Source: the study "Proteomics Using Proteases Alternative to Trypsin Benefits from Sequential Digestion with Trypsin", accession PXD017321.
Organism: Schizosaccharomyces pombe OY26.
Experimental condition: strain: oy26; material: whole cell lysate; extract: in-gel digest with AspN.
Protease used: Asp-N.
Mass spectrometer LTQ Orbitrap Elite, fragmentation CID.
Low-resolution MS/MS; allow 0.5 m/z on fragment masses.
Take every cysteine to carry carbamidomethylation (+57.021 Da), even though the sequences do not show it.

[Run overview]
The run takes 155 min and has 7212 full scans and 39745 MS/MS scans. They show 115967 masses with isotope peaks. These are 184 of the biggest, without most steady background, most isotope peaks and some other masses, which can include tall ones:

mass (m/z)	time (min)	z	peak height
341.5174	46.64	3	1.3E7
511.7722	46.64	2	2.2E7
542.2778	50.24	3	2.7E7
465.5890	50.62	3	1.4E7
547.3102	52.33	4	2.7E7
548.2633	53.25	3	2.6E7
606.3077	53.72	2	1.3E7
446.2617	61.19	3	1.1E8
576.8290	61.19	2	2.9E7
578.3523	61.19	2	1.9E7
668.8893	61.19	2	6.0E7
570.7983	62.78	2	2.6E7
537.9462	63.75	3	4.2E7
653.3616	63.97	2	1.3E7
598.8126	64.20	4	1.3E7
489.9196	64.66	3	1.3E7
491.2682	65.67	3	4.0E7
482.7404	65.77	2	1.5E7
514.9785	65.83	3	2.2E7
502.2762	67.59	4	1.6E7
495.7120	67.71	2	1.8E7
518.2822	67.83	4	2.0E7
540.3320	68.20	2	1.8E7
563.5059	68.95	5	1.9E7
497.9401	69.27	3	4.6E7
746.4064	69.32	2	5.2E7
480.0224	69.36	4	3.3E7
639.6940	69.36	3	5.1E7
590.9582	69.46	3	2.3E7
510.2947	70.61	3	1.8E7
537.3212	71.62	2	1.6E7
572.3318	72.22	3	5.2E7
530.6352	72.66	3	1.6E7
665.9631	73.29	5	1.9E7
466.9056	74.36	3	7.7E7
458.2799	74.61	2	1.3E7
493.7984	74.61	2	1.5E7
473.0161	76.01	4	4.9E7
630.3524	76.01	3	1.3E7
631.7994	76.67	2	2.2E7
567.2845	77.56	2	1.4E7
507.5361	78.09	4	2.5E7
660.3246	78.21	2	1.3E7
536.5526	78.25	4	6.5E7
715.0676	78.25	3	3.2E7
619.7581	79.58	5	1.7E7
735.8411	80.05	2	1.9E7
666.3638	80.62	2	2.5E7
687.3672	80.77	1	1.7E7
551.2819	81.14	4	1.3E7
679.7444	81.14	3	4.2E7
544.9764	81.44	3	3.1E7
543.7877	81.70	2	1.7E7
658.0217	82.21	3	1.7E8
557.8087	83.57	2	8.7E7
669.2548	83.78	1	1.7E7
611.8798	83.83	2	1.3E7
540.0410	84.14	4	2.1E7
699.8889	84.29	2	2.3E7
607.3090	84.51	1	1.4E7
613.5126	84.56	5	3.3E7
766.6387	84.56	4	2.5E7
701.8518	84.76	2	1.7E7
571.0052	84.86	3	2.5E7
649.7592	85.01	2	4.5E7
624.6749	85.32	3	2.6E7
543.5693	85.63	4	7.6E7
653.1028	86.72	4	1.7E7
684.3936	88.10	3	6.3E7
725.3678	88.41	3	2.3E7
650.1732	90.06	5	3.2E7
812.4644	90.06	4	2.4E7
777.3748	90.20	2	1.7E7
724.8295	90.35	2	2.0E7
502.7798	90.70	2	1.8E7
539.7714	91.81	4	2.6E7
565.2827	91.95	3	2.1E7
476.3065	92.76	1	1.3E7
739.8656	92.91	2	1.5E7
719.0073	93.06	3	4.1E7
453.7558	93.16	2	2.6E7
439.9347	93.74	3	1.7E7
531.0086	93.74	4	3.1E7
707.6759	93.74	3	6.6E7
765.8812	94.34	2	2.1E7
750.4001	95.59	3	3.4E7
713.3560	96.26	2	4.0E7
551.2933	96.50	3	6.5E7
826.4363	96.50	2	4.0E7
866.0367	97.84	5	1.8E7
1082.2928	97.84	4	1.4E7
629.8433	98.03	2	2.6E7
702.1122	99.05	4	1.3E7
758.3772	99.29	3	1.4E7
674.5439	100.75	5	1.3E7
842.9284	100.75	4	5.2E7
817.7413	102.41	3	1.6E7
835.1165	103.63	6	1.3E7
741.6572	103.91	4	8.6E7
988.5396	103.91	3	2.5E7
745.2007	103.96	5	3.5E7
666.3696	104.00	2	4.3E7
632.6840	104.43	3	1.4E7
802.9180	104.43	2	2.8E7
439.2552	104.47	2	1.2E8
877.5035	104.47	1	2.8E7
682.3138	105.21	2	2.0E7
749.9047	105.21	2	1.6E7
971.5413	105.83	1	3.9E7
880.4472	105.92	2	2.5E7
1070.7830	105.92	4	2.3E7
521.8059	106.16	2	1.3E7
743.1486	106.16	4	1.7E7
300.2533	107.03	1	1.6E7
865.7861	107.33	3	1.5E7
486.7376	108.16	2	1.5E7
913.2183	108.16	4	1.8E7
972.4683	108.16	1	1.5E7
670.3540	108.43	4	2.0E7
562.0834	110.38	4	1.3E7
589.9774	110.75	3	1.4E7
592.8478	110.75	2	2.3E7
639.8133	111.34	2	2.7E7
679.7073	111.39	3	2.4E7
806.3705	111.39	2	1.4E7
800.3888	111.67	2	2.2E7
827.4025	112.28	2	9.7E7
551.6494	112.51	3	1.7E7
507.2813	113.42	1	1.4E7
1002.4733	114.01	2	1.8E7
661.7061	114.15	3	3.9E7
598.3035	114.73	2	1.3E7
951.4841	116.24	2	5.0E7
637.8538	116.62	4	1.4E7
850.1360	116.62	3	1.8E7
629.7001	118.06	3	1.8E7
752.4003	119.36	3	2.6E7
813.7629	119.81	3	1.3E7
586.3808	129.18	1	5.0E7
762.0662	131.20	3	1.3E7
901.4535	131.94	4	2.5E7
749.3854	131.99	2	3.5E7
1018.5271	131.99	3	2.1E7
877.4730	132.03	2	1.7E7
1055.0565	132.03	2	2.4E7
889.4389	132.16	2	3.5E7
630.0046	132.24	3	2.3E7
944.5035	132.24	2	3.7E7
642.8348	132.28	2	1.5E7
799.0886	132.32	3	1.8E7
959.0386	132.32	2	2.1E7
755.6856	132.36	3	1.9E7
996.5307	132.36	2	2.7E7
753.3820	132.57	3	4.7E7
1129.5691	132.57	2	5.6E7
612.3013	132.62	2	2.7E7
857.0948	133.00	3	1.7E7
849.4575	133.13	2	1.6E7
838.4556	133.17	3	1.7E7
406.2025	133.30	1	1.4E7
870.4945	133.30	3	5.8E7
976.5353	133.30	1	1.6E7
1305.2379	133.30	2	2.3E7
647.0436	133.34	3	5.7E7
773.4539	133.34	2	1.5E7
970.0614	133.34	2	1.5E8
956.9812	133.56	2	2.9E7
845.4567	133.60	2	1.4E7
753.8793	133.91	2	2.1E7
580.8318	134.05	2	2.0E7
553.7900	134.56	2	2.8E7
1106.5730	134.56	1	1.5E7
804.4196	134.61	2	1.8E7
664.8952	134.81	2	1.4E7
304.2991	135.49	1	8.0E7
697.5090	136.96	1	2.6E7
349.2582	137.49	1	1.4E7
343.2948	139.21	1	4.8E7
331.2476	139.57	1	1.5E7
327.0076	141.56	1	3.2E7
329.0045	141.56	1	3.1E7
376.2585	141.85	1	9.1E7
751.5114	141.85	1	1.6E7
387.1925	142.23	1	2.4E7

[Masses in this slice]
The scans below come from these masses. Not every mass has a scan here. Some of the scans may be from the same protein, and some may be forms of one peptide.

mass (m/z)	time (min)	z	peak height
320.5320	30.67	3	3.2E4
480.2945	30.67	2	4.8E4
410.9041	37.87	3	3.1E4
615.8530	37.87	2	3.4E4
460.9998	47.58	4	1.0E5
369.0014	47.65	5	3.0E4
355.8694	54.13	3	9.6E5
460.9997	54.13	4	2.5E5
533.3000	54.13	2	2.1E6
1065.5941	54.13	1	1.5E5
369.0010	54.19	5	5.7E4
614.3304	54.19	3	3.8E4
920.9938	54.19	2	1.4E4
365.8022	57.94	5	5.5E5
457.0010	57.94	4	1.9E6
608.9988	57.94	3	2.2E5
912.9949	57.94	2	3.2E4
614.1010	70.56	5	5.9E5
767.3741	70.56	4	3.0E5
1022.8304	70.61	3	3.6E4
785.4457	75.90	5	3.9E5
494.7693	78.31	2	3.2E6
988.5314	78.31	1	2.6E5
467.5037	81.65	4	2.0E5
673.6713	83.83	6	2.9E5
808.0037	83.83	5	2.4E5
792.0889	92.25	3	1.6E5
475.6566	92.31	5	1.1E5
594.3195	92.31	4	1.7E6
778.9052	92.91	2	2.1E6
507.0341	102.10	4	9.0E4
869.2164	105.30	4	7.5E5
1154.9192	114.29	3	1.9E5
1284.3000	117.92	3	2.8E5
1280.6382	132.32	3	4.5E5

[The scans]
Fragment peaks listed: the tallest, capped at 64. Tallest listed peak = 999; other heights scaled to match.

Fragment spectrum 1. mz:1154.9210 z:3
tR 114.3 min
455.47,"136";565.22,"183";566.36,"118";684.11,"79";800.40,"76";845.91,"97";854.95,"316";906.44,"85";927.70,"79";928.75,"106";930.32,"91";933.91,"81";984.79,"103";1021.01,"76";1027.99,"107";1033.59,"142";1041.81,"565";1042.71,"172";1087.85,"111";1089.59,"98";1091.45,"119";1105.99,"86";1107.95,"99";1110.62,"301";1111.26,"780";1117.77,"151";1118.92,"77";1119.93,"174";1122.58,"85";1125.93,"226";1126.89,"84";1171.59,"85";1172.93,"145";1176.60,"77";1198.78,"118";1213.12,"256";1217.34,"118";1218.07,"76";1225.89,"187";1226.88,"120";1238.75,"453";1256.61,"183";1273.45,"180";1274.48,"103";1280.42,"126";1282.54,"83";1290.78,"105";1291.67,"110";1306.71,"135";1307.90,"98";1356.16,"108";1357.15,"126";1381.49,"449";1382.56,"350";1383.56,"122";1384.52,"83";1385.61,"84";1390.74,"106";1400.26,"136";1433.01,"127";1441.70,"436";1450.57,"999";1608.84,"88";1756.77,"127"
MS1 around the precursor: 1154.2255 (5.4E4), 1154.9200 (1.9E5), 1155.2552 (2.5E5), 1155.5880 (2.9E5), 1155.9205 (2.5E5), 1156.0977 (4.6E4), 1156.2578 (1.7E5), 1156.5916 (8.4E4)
Labelled peaks:
  565.22 y5
  1381.49 y13
  1608.84 y15 +NL
  930.32 b8
  1256.61 b12
  854.95 b16(2+)
  984.79 b18(2+) +FN
  1041.81 b19(2+) +L
  1125.93 b21(2+) +PA
  1176.60 b22(2+) +T
  1225.89 b23(2+) +V
  1356.16 b25(2+) +EM
  1382.56 y13 M+1
Likeliest peptide: EAVKGMWKPSAAQPIIFNLPATVEMSTPNTYA
Confidence in the match: 90%
Close rivals: none found

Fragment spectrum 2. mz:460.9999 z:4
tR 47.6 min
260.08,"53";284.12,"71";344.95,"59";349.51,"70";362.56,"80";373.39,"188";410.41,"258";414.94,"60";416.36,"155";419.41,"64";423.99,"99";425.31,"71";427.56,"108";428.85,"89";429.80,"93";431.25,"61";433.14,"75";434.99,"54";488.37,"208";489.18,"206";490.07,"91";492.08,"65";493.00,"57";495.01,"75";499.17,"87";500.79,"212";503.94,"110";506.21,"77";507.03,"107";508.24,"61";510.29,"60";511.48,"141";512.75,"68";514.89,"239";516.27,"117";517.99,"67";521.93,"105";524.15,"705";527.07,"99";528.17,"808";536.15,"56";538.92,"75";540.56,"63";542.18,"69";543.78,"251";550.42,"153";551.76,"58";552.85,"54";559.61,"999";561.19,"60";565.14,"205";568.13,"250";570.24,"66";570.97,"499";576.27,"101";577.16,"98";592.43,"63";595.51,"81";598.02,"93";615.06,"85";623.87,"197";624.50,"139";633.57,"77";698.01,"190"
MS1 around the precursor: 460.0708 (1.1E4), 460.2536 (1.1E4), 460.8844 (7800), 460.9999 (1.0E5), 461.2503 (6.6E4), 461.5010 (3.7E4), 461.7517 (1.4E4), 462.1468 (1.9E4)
Labelled peaks:
  592.43 y5
  488.37 y9(2+)
  524.15 y10(2+) +A
  559.61 y11(2+) +A
  623.87 y12(2+) +E
  570.97 y16(3+)
  528.17 y15(3+) or b15(3+)
Likeliest peptide: MKSTFEAAGRVAKGM[Oxidation]LK
Confidence in the match: 99%
Close rivals: none found

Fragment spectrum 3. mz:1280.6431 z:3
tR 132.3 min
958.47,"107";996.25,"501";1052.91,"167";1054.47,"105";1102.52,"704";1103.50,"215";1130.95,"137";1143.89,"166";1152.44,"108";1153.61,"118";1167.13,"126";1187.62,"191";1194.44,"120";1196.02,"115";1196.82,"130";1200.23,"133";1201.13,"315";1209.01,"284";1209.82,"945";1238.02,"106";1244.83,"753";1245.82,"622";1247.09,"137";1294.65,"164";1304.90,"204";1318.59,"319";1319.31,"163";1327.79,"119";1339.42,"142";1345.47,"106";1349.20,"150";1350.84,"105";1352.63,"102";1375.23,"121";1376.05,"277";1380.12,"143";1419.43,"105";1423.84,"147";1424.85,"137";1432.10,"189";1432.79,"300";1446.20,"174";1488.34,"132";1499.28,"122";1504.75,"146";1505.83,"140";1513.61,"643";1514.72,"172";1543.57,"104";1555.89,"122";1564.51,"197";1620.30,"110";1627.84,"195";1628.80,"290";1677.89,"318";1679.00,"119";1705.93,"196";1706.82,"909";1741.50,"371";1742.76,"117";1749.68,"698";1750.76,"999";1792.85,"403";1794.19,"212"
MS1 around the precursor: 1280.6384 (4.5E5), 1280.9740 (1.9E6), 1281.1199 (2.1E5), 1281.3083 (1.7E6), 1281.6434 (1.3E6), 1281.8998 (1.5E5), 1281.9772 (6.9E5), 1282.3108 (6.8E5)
Labelled peaks:
  1352.63 y12
  1423.84 y13 +A
  1247.09 y23(2+)
  1504.75 b13
  996.25 b18(2+)
  1102.52 b20(2+) +LV
  1152.44 b21(2+) +T
  1209.01 b22(2+) +L
  1244.83 b23(2+) +A
  1318.59 b24(2+) +F
  1375.23 b25(2+) +N
  1432.10 b26(2+) +L
  1513.61 b27(2+) +Y
  1627.84 b29(2+) +TQ
  1705.93 b31(2+) +GV
  1749.68 b32(2+) +S
  1187.62 y11-H2O
  1200.23 b22-H2O(2+)
  1424.85 y13 M+1
  1505.83 b13 M+1
Likeliest peptide: DRIEGCLFGNGERTGNVDLVTLAFNLYTQGVSPNL
Confidence in the match: 99%
Close rivals: none found

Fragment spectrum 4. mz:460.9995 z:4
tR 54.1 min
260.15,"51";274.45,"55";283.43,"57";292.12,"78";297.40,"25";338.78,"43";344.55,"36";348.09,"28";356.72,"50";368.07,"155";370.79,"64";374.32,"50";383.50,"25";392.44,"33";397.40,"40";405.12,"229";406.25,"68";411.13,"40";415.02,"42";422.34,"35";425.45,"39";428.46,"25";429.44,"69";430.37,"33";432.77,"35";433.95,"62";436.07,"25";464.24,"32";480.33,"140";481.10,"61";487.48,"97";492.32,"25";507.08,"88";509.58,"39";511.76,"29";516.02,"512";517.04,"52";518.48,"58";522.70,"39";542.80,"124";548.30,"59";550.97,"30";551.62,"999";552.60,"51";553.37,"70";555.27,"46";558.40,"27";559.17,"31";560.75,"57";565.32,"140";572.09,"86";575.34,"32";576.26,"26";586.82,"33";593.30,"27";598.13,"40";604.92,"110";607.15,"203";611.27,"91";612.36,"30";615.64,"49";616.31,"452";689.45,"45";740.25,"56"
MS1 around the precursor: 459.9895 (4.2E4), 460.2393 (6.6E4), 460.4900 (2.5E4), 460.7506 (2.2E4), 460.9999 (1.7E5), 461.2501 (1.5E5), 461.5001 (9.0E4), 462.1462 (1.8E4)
Labelled peaks:
  260.15 y2 +LK
  480.33 y9(2+)
  516.02 y10(2+) +A
  551.62 y11(2+) +A
  368.07 y11(3+)
  616.31 y12(2+) +E
  464.24 b4
  611.27 b5 +F
  612.36 b5 M+1
Likeliest peptide: M[Oxidation]KSTFEAAGRVAKGMLK
Confidence in the match: 99%
Close rivals: none found

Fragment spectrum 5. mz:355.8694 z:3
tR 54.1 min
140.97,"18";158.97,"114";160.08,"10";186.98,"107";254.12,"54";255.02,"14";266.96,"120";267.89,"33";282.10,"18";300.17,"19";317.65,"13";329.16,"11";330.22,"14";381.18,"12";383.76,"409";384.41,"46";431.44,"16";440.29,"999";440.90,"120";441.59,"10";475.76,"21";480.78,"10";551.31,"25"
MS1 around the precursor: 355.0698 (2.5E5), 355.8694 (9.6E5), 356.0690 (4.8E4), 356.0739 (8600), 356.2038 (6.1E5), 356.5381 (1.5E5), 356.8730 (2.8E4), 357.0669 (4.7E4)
Labelled peaks:
  551.31 y5
  383.76 y7(2+) +SK
  440.29 y8(2+) +I
  475.76 y9(2+) +A
  186.98 b2 +DA
  158.97 a2
Likeliest peptide: DAISKGLKAY
Confidence in the match: 99%
Close rivals: none found

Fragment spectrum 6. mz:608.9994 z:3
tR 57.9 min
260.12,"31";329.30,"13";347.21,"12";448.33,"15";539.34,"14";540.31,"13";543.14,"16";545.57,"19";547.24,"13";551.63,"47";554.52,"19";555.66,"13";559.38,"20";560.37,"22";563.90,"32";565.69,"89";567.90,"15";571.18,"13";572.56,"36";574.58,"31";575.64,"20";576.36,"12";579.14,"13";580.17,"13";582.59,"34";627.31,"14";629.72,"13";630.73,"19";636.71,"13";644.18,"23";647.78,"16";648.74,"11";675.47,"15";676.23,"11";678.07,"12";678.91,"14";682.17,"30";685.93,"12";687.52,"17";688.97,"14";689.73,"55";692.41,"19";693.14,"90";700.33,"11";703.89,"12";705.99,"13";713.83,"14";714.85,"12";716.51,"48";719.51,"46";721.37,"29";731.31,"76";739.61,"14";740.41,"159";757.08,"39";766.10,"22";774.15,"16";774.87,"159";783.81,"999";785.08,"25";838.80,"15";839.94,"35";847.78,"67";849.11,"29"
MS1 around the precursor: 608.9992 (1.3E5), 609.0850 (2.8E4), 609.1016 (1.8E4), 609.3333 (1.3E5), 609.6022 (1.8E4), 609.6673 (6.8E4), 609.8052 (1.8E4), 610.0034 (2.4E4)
Labelled peaks:
  551.63 y11(2+)
  740.41 y14(2+) +TFE
  847.78 y16(2+) +KS
  565.69 y16(3+)
  839.94 b16(2+)
  783.81 y15(2+) or b15(2+)
Likeliest peptide: MKSTFEAAGRVAKGMLK
Confidence in the match: 99%
Close rivals: none found

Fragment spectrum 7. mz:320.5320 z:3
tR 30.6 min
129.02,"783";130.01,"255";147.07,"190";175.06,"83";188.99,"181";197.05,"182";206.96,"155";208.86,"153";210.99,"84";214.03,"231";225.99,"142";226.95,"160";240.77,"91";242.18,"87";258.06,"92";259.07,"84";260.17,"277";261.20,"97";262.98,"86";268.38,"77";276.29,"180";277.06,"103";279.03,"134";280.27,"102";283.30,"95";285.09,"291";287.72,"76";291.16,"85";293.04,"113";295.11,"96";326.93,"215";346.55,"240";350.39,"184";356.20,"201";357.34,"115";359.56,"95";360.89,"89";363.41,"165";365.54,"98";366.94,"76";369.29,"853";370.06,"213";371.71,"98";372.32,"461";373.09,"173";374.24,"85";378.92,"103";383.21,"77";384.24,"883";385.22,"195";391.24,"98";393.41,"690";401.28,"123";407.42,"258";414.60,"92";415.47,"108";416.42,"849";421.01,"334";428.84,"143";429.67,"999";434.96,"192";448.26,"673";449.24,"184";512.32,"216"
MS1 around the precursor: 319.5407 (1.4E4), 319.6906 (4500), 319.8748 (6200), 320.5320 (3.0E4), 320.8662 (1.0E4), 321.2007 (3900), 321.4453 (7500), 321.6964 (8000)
Labelled peaks:
  147.07 y1 +K
  260.17 y2 +L
  391.24 y3 +M
  448.26 y4 +G
  214.03 b2 +GR
  384.24 b4 +VA
  512.32 b5 +K
  407.42 b8(2+) +GML
  242.18 y2-H2O
  197.05 b2-NH3
  385.22 b4 M+1
  449.24 y4 M+1
Likeliest peptide: GRVAKGMLK
Confidence in the match: 99%
Close rivals: none found

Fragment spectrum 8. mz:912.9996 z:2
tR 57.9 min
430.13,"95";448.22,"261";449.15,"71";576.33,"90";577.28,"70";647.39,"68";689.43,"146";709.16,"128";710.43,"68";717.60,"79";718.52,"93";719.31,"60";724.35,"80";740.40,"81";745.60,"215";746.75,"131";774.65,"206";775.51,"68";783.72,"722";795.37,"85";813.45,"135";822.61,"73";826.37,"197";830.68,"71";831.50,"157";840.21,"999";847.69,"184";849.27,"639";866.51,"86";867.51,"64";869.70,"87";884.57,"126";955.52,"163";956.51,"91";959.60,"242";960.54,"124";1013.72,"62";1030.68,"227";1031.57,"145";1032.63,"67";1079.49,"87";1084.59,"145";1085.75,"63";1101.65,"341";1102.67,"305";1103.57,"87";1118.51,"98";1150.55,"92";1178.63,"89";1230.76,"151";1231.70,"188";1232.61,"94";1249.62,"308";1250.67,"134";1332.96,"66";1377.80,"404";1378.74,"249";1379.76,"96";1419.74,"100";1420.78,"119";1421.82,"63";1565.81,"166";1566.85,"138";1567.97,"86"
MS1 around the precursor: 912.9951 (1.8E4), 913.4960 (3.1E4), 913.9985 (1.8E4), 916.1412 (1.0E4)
The same neutral mass as scan 6, at another charge and at about the same time. The peaks in common include scan 6's b16(2+), y14(2+) and y16(2+).
Labelled peaks:
  576.33 y5
  647.39 y6 +A
  959.60 y9 +GRV
  1030.68 y10 +A
  1101.65 y11 +A
  1230.76 y12 +E
  1377.80 y13 +F
  740.40 y14(2+) +T
  847.69 y16(2+) +KS
  724.35 b6
  795.37 b7 +A
  866.51 b8 +A
  1079.49 b10 +GR
  1178.63 b11 +V
  1249.62 b12 +A
  840.21 b16(2+)
  884.57 y8-H2O
  1013.72 y10-NH3
  430.13 b4-H2O
  1231.70 b12-H2O
  448.22 b4 or y4
  689.43 y13(2+) or b13(2+)
  783.72 y15(2+) or b15(2+)
  1565.81 y15 or b15
  960.54 y9 M+1
  1031.57 y10 M+1
  1250.67 b12 M+1
  1378.74 y13 M+1
Likeliest peptide: MKSTFEAAGRVAKGMLK
Confidence in the match: 90%
Close rivals: none found

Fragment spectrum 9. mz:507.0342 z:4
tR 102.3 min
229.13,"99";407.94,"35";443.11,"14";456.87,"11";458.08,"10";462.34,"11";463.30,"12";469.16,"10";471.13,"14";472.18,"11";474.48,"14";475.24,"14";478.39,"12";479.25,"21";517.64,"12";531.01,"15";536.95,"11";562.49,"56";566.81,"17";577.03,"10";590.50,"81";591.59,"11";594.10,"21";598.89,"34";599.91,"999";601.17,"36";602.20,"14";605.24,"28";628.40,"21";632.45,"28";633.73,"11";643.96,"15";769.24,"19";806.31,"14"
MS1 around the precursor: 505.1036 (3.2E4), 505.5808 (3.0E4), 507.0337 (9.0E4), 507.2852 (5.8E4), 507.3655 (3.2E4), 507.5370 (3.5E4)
Labelled peaks:
  229.13 y2 +PL
  598.89 b10(2+)
  590.50 b10-NH3(2+)
  599.91 b15(3+) or b5
Likeliest peptide: DERKAVDPVWKVPYLPL
Confidence in the match: 90%
Close rivals: none found

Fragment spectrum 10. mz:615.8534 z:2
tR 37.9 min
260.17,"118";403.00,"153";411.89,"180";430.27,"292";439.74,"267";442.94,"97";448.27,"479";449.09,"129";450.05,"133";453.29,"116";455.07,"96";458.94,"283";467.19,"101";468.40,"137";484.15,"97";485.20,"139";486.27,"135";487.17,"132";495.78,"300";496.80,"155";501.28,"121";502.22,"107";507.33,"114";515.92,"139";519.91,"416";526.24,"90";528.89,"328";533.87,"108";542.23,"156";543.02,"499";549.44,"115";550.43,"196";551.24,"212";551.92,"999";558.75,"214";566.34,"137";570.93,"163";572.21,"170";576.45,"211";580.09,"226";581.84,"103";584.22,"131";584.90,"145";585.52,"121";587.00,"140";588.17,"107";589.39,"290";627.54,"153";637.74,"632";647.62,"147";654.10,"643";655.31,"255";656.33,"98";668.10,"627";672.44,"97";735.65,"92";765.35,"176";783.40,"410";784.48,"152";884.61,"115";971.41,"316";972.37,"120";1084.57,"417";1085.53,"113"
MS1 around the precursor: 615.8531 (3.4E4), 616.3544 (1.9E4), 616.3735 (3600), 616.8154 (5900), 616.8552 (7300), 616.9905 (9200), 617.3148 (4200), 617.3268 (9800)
Compared with scan 7, this peptide measures about 271.12 Da heavier. Recurring here: that scan's y2 and y4. Shifted by that mass, divided by the ion's charge: that scan's b2 to 485.20 (b5 here), b5 to 783.40 (b8 here), b8(2+) to 543.02 (b11(2+) here).
Labelled peaks:
  260.17 y2 +LK
  448.27 y4 +GM
  576.45 y5 +K
  515.92 y10(2+)
  485.20 b5
  584.22 b6 +V
  783.40 b8 +AK
  971.41 b10 +GM
  1084.57 b11 +L
  543.02 b11(2+)
  467.19 b5-H2O
  566.34 b6-H2O
  765.35 b8-H2O
  449.09 y4 M+1
  784.48 b8 M+1
  972.37 b10 M+1
  1085.53 b11 M+1
Likeliest peptide: EAAGRVAKGMLK
Confidence in the match: 99%
Close rivals: none found

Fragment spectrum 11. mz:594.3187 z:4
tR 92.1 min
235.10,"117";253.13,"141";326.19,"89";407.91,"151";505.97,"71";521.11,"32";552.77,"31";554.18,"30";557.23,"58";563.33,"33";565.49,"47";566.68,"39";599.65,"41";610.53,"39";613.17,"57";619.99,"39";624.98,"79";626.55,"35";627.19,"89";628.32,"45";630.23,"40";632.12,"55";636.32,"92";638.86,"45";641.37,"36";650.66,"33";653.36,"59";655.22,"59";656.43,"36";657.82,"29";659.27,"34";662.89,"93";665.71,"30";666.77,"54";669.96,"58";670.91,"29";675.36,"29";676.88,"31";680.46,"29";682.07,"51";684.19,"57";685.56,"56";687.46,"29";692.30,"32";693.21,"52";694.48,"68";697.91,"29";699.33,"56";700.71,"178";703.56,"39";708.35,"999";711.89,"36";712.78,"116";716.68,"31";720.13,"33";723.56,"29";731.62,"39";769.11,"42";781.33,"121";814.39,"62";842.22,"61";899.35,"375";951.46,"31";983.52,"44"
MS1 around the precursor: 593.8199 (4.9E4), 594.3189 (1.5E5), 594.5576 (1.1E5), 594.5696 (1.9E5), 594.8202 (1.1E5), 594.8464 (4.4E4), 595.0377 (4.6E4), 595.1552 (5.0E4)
Labelled peaks:
  253.13 y2 +PH
  951.46 y8
  781.33 y13(2+)
  699.33 b6
  814.39 b7 +D
  407.91 b7(2+)
  662.89 b11(2+)
  712.78 b12(2+) +V
  899.35 b15(2+) +PYL
  708.35 b18(3+) +PLD
  235.10 y2-H2O
Likeliest peptide: DERKAVDPVWKVPYLPLDPH
Confidence in the match: 99%
Close rivals: none found

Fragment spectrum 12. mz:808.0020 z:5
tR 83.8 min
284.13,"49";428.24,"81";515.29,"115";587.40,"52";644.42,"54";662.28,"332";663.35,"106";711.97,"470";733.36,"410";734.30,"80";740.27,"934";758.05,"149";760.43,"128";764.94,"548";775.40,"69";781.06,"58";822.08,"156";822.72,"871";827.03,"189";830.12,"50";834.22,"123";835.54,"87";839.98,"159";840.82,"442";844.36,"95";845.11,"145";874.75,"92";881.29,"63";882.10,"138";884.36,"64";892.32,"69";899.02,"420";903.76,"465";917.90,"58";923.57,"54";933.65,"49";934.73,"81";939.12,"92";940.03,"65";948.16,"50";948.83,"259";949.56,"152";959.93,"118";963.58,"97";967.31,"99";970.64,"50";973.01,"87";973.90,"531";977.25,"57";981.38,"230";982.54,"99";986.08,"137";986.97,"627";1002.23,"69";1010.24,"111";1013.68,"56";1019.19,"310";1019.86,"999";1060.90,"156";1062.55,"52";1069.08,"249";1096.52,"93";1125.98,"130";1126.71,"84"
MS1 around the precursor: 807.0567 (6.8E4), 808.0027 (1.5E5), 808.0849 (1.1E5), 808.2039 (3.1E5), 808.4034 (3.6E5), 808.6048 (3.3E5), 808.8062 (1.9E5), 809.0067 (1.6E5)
Labelled peaks:
  284.13 y2 +HQ
  428.24 y4 +GS
  515.29 y5 +S
  662.28 y6 +F
  733.36 y7 +A
  834.22 y8 +T
  981.38 y9 +F
  740.27 b6
  970.64 b8 +TE
  948.83 b24(3+)
  1019.19 b26(3+) +LV
  1062.55 y10-H2O
  663.35 y6 M+1
  734.30 y7 M+1
  982.54 y9 M+1
Likeliest peptide: DEIIRITEDCNKINVHPRHPYAGNLVFTAFSGSHQ
Confidence in the match: 90%
Close rivals: none found

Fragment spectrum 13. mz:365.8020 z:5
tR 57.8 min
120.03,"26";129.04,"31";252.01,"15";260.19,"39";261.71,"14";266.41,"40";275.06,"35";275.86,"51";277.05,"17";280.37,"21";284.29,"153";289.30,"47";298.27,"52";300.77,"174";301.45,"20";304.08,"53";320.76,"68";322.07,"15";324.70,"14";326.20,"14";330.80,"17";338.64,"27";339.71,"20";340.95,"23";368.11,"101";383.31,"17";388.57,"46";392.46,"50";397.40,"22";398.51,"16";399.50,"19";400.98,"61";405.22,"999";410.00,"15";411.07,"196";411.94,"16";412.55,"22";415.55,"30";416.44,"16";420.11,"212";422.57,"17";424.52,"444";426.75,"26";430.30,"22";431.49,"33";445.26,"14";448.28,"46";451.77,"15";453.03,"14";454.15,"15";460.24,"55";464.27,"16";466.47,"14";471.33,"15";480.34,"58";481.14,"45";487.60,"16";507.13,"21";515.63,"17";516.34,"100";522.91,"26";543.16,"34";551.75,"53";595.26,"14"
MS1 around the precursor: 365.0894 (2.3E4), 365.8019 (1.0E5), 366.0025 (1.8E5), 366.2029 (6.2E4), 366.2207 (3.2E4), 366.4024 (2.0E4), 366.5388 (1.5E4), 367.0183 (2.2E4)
Labelled peaks:
  480.34 y9(2+)
  368.11 y11(3+) +AA
  411.07 y12(3+) +E
  405.22 y12-H2O(3+)
  420.11 a4
  120.03 F immonium
Likeliest peptide: MKSTFEAAGRVAKGMLK
Confidence in the match: 99%
Close rivals: none found

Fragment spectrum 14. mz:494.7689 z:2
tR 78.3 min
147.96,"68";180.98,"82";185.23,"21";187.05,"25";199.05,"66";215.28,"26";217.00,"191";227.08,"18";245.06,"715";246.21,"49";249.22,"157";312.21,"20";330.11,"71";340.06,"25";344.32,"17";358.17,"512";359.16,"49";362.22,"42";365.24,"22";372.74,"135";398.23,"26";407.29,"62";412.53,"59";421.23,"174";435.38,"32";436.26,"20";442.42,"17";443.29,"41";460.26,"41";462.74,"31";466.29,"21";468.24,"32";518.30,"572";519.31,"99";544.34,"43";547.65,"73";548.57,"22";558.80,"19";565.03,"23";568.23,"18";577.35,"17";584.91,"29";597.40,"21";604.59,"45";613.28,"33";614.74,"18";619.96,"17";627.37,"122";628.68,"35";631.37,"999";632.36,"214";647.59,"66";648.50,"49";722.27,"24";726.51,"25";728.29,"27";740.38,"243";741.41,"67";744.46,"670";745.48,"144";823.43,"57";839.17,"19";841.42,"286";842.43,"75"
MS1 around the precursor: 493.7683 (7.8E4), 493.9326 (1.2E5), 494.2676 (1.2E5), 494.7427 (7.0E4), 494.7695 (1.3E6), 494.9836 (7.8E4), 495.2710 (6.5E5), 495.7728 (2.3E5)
Labelled peaks:
  147.96 y1 +E
  249.22 y2 +T
  362.22 y3 +I
  518.30 y4 +R
  631.37 y5 +I
  744.46 y6 +I
  372.74 y6(2+)
  245.06 b2 +DE
  358.17 b3 +I
  627.37 b5 +IR
  740.38 b6 +I
  841.42 b7 +T
  421.23 b7(2+)
  613.28 y5-H2O
  726.51 y6-H2O
  227.08 b2-H2O
  340.06 b3-H2O
  823.43 b7-H2O
  217.00 a2
  330.11 a3
  443.29 a4
  359.16 b3 M+1
  519.31 y4 M+1
  632.36 y5 M+1
  741.41 b6 M+1
  745.48 y6 M+1
  842.43 b7 M+1
Likeliest peptide: DEIIRITE
Confidence in the match: 99%
Close rivals: none found

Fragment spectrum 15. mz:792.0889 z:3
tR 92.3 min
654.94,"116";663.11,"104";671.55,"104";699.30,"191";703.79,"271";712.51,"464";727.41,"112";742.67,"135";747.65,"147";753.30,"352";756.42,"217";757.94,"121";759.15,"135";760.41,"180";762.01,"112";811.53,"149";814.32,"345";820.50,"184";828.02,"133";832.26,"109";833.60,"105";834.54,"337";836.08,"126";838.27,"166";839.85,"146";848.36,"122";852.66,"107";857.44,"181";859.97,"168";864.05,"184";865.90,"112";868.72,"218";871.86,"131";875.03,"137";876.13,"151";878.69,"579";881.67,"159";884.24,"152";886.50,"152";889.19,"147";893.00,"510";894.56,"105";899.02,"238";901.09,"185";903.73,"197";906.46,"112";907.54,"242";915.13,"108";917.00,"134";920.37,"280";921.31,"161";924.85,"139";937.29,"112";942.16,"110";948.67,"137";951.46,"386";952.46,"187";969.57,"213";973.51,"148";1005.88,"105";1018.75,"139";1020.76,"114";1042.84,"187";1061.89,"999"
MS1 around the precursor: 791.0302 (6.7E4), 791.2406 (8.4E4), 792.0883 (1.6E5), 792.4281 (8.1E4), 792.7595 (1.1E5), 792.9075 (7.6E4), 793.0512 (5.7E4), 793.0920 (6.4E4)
Same neutral mass as scan 11, at another charge and at about the same time. Shared peaks include scan 11's b6, b7, b12(2+), b15(2+) and y8.
Labelled peaks:
  951.46 y8
  699.30 b6
  814.32 b7 +D
  712.51 b12(2+)
  899.02 b15(2+) +PYL
  1061.89 b18(2+) +PLD
  952.46 y8 M+1
Likeliest peptide: DERKAVDPVWKVPYLPLDPH
Confidence in the match: 90%
Close rivals: none found

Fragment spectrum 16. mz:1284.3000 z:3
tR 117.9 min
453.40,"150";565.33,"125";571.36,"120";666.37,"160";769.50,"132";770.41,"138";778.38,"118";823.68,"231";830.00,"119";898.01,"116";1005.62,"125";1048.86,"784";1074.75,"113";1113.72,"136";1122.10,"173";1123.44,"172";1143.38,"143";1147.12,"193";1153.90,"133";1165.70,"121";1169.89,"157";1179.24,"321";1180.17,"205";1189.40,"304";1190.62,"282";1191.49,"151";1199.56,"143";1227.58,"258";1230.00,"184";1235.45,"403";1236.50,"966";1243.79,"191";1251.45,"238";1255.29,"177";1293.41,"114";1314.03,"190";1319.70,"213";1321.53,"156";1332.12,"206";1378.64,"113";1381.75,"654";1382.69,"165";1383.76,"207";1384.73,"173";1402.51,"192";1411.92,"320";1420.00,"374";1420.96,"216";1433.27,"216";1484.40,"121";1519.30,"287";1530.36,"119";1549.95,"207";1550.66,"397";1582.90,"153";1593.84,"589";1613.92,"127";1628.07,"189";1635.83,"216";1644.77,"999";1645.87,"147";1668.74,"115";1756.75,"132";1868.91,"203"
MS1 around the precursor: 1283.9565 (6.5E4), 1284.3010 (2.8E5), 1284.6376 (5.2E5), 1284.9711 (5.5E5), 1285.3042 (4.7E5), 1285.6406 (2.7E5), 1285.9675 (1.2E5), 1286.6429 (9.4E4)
Relative to scan 1, this peptide measures about 388.14 Da heavier. The peaks in common include that scan's y5 and y13. Shifted by that mass, divided by the ion's charge: scan 1's b12 to 1644.77 (b15 here), b16(2+) to 1048.86 (b19(2+) here), b18(2+) to 1179.24 (b21(2+) here), b21(2+) to 1319.70 (b24(2+) here), b23(2+) to 1420.00 (b26(2+) here).
Labelled peaks:
  565.33 y5
  666.37 y6 +T
  1381.75 y13
  1868.91 y17
  1644.77 b15
  1048.86 b19(2+)
  1122.10 b20(2+) +F
  1179.24 b21(2+) +N
  1319.70 b24(2+) +LPA
  1420.00 b26(2+) +TV
  1484.40 b27(2+) +E
  1549.95 b28(2+) +M
  571.36 b5-H2O
  1235.45 b22(2+) or y34-H2O(3+)
  1382.69 y13 M+1
  1645.87 b15 M+1
Likeliest peptide: EVCEAVKGMWKPSAAQPIIFNLPATVEMSTPNTYA
Confidence in the match: 90%
Close rivals: none found

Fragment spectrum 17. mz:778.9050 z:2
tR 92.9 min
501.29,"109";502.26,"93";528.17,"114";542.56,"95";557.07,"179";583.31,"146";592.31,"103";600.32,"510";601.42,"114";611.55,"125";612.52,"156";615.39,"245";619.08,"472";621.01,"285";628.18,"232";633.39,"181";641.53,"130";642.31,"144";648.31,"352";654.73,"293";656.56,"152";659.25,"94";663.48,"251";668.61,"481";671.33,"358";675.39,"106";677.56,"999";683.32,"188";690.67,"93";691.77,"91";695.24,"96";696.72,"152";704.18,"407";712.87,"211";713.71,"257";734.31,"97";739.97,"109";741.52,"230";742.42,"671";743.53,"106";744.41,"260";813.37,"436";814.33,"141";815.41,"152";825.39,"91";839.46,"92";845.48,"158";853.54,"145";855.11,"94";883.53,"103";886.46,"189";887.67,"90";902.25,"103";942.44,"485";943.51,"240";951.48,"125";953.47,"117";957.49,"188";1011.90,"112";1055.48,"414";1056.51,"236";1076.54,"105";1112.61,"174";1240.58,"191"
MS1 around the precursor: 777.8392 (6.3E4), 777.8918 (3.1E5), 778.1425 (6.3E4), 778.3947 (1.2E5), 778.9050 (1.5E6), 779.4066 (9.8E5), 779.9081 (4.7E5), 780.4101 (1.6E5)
Labelled peaks:
  502.26 y6
  615.39 y7 +L
  744.41 y8 +E
  815.41 y9 +A
  886.46 y10 +A
  957.49 y11 +A
  1056.51 y12 +V
  501.29 b5
  600.32 b6 +V
  671.33 b7 +A
  742.42 b8 +A
  813.37 b9 +A
  942.44 b10 +E
  1055.48 b11 +L
  1112.61 b12 +G
  1240.58 b13 +Q
  677.56 b14(2+) +L
  583.31 b6-NH3
  601.42 b6 M+1
  743.53 b8 M+1
  814.33 b9 M+1
  943.51 b10 M+1
Likeliest peptide: DRGTAVAAAELGQLAGG
Confidence in the match: 99%
Close rivals: none found

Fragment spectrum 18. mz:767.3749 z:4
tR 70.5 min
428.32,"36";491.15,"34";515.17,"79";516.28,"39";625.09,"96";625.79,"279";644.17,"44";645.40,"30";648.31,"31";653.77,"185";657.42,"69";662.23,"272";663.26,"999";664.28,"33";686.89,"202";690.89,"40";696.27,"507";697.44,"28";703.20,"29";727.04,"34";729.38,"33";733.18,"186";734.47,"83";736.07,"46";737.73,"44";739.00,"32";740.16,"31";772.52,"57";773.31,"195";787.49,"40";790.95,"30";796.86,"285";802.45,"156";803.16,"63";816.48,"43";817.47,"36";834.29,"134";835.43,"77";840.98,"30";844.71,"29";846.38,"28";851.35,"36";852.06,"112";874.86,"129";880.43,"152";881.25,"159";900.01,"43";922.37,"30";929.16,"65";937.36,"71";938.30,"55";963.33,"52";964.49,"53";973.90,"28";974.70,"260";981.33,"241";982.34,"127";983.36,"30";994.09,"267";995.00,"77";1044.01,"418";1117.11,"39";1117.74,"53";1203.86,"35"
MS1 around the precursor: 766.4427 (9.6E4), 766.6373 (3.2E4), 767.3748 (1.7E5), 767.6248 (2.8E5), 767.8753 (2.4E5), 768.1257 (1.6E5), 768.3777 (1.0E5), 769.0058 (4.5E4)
Against scan 12, this peptide measures about 969.50 Da lighter. Shared peaks include that scan's y5, y6, y7 and y8.
Labelled peaks:
  515.17 y5
  662.23 y6 +F
  733.18 y7 +A
  834.29 y8 +T
  852.06 b14(2+)
  937.36 b16(2+) +GN
  994.09 b17(2+) +L
  663.26 b17(3+)
  1117.11 b19(2+) +VF
  802.45 b21(3+) +TA
  644.17 y6-H2O
  696.27 y19(3+) or b18(3+)
  880.43 b15(2+) or b23(3+)
  981.33 y9 or b8
  1044.01 y19(2+) or b18(2+)
  835.43 y8 M+1
Likeliest peptide: DCNKINVHPRHPYAGNLVFTAFSGSHQ
Confidence in the match: 99%
Close rivals: none found

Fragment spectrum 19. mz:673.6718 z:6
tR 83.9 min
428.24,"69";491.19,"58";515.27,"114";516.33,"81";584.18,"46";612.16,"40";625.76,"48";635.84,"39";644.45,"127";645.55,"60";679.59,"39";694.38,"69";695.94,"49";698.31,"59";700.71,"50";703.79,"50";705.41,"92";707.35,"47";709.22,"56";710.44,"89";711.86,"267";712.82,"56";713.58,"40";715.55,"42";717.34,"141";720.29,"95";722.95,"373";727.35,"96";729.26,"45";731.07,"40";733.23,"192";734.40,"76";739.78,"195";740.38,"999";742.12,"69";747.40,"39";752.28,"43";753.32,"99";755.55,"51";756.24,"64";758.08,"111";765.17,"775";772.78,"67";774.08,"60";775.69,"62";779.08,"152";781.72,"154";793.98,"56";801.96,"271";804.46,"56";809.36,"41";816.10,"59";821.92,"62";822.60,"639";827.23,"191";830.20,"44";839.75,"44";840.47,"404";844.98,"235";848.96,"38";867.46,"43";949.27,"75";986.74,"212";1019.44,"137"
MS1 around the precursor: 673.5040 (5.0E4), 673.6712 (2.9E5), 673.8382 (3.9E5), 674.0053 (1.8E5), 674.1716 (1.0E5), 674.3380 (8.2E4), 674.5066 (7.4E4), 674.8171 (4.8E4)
Labelled peaks:
  428.24 y4
  515.27 y5 +S
  733.23 y7 +AF
  740.38 b6
  1019.44 b26(3+)
  734.40 y7 M+1
Likeliest peptide: DEIIRITEDCNKINVHPRHPYAGNLVFTAFSGSHQ picked at isotope +1
Confidence in the match: 60%
Close rivals: none found

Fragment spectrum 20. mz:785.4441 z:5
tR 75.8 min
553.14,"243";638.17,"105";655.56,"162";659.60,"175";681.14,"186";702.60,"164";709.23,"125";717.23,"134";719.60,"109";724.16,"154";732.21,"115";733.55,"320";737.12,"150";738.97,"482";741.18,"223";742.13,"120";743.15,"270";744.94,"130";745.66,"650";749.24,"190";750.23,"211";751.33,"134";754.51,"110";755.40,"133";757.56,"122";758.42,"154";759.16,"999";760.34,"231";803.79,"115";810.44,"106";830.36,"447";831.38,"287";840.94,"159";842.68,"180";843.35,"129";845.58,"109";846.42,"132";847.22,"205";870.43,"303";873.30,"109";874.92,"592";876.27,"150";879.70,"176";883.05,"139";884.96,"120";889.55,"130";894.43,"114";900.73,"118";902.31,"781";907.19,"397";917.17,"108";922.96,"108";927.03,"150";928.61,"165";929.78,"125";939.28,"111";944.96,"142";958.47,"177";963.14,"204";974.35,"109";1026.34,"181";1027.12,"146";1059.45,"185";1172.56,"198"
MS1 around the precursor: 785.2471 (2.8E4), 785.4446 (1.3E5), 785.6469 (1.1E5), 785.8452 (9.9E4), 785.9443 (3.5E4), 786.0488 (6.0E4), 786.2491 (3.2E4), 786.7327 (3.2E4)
Labelled peaks:
  759.16 y6
  830.36 y7 +A
  958.47 y8 +K
  1059.45 y9 +T
  1172.56 y10 +L
  963.14 y16(2+)
  760.34 y6 M+1
  831.38 y7 M+1
Likeliest peptide: DPSKKYKPFKGIQLPNRQWPNKVLTKAPRWLST picked at isotope +1
Confidence in the match: 40%
Close rivals: DPSKKYKPFKGIQLPN[Deamidated]RQWPNKVLTKAPRWLST - 15%; DPSKKYKPFKGIQ[Deamidated]LPNRQWPNKVLTKAPRWLST - 10%; DPSKKYKPFKGIQLPNRQ[Deamidated]WPNKVLTKAPRWLST - 10%

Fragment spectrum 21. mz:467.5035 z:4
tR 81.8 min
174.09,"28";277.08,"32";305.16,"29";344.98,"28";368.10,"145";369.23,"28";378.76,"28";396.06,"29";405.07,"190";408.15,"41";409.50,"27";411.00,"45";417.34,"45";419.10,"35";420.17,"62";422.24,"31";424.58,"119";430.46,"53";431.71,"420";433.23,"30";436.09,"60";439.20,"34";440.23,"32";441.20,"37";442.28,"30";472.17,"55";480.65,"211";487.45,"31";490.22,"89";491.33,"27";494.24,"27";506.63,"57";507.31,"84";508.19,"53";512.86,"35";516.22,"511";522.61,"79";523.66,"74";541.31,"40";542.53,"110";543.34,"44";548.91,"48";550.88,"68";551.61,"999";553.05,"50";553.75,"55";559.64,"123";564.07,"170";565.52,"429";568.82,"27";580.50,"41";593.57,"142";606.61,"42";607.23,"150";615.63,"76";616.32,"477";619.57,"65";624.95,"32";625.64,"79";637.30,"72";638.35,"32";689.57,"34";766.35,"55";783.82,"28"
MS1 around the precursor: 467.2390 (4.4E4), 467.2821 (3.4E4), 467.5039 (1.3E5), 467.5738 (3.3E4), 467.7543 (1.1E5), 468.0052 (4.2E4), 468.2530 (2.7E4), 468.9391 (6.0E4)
Compared with scan 4, this peptide measures about 26.02 Da heavier. Recurring here: scan 4's y9(2+), y10(2+), y11(2+), y11(3+) and y12(2+). Moved by the same mass: that scan's b4 to 490.22, b5 to 637.30.
Labelled peaks:
  480.65 y9(2+)
  516.22 y10(2+) +A
  551.61 y11(2+) +A
  368.10 y11(3+)
  616.32 y12(2+) +E
  565.52 y16(3+)
  174.09 b1 +[Acetyl]-M
  490.22 b4 +KST
  637.30 b5 +F
  766.35 b6 +E
  431.71 b12(3+)
  405.07 y12-H2O(3+)
  607.23 y12-H2O(2+) or y12-NH3(2+)
  491.33 b4 M+1
  638.35 b5 M+1
Likeliest peptide: [Acetyl]-MKSTFEAAGRVAKGMLK
Confidence in the match: 99%
Close rivals: none found

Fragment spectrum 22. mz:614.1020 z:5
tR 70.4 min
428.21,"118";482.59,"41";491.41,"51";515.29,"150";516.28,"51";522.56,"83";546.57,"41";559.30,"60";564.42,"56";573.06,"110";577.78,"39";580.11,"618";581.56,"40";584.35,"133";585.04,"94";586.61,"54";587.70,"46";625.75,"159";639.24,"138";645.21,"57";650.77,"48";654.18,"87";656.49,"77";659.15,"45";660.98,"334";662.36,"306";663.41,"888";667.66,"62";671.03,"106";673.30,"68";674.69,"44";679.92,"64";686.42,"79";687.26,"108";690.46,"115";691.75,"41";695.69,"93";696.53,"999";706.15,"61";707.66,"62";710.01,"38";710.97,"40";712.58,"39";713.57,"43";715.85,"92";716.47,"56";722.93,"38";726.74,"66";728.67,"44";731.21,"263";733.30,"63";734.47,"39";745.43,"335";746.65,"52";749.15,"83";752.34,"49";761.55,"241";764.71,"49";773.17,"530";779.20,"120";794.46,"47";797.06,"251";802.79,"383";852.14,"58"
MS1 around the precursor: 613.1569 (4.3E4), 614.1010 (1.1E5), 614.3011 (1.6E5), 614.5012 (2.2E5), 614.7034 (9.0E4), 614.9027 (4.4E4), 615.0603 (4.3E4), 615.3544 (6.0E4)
Same neutral mass as scan 18, in a different charge state and at about the same time. The peaks in common include that scan's b17(3+), b21(3+), y5, y6 and y7.
Labelled peaks:
  428.21 y4
  515.29 y5 +S
  662.36 y6 +F
  733.30 y7 +A
  745.43 b6
  663.41 b17(3+)
  802.79 b21(3+)
  516.28 y5 M+1
  734.47 y7 M+1
Likeliest peptide: DCNKINVHPRHPYAGNLVFTAFSGSHQ
Confidence in the match: 99%
Close rivals: none found

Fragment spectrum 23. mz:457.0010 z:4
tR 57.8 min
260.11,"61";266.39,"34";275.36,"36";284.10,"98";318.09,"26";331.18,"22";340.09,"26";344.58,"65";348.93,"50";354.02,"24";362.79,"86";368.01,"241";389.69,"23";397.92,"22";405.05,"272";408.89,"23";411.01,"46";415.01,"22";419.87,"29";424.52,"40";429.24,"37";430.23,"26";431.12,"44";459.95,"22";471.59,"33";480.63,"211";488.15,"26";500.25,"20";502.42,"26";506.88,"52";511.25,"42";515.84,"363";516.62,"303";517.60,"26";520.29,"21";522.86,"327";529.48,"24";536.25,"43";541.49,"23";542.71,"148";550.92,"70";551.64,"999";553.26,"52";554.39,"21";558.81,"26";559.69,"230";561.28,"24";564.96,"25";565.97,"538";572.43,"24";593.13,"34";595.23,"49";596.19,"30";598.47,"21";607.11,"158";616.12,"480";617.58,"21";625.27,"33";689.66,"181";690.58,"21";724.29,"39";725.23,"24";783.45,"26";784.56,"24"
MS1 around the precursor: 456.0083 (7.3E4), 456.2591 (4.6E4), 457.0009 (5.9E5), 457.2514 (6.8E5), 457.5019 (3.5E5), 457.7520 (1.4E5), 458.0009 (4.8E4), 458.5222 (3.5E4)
Compared with scan 4, the neutral mass is about 15.99 Da lighter. Shared peaks include scan 4's y9(2+), y10(2+), y11(2+), y11(3+) and y12(2+). Shifted by that mass: scan 4's b5 to 595.23.
Labelled peaks:
  480.63 y9(2+)
  515.84 y10(2+) +A
  551.64 y11(2+) +A
  368.01 y11(3+)
  616.12 y12(2+) +E
  595.23 b5
  724.29 b6 +E
  362.79 b6(2+)
  405.05 y12-H2O(3+)
  522.86 y15(3+) or b15(3+)
  607.11 y12-H2O(2+) or y12-NH3(2+)
  689.66 y13(2+) or b13(2+)
Likeliest peptide: MKSTFEAAGRVAKGMLK
Confidence in the match: 99%
Close rivals: none found

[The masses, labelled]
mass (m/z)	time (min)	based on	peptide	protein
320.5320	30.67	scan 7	GRVAKGMLK	leu3
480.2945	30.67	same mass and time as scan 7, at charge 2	GRVAKGMLK	leu3
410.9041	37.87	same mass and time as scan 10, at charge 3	EAAGRVAKGMLK	leu3
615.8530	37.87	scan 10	EAAGRVAKGMLK	leu3
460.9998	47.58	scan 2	MKSTFEAAGRVAKGM[Oxidation]LK	leu3
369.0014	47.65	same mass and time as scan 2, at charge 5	MKSTFEAAGRVAKGM[Oxidation]LK	leu3
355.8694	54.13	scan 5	DAISKGLKAY	leu3
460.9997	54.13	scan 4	M[Oxidation]KSTFEAAGRVAKGMLK	leu3
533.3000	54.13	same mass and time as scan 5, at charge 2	DAISKGLKAY	leu3
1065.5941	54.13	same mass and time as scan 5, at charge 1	DAISKGLKAY	leu3
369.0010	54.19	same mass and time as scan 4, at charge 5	M[Oxidation]KSTFEAAGRVAKGMLK	leu3
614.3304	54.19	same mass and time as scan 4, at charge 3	M[Oxidation]KSTFEAAGRVAKGMLK	leu3
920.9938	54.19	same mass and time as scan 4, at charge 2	M[Oxidation]KSTFEAAGRVAKGMLK	leu3
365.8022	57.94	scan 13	MKSTFEAAGRVAKGMLK	leu3
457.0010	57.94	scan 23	MKSTFEAAGRVAKGMLK	leu3
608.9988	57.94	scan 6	MKSTFEAAGRVAKGMLK	leu3
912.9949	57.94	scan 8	MKSTFEAAGRVAKGMLK	leu3
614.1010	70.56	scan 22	DCNKINVHPRHPYAGNLVFTAFSGSHQ	leu3
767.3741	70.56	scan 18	DCNKINVHPRHPYAGNLVFTAFSGSHQ	leu3
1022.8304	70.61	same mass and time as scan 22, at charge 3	DCNKINVHPRHPYAGNLVFTAFSGSHQ	leu3
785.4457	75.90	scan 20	DPSKKYKPFKGIQLPNRQWPNKVLTKAPRWLST picked at isotope +1 (only a guess)	leu3, if the peptide is right
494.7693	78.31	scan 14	DEIIRITE	leu3
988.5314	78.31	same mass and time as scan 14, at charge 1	DEIIRITE	leu3
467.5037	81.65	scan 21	[Acetyl]-MKSTFEAAGRVAKGMLK	leu3
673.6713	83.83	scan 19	DEIIRITEDCNKINVHPRHPYAGNLVFTAFSGSHQ picked at isotope +1 (uncertain)	leu3, if the peptide is right
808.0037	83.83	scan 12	DEIIRITEDCNKINVHPRHPYAGNLVFTAFSGSHQ	leu3
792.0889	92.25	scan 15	DERKAVDPVWKVPYLPLDPH	leu3
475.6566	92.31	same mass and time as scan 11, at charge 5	DERKAVDPVWKVPYLPLDPH	leu3
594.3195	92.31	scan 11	DERKAVDPVWKVPYLPLDPH	leu3
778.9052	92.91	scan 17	DRGTAVAAAELGQLAGG	leu3
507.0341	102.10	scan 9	DERKAVDPVWKVPYLPL	leu3
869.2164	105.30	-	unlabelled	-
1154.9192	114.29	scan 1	EAVKGMWKPSAAQPIIFNLPATVEMSTPNTYA	leu3
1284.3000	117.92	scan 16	EVCEAVKGMWKPSAAQPIIFNLPATVEMSTPNTYA	leu3
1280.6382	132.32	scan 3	DRIEGCLFGNGERTGNVDLVTLAFNLYTQGVSPNL	leu3

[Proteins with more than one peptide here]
- Scans 1, 2, 3, 4, 5, 6, 7, 8, 9, 10, 11, 12, 13, 14, 15, 16, 17, 18, 21, 22 and 23: 13 peptides of 2-isopropylmalate synthase (leu3, O59736). These scans cover residues 1-17, 207-241, 266-317 and 323-387 of its 584 residues. Scans 19 and 20 may belong here too.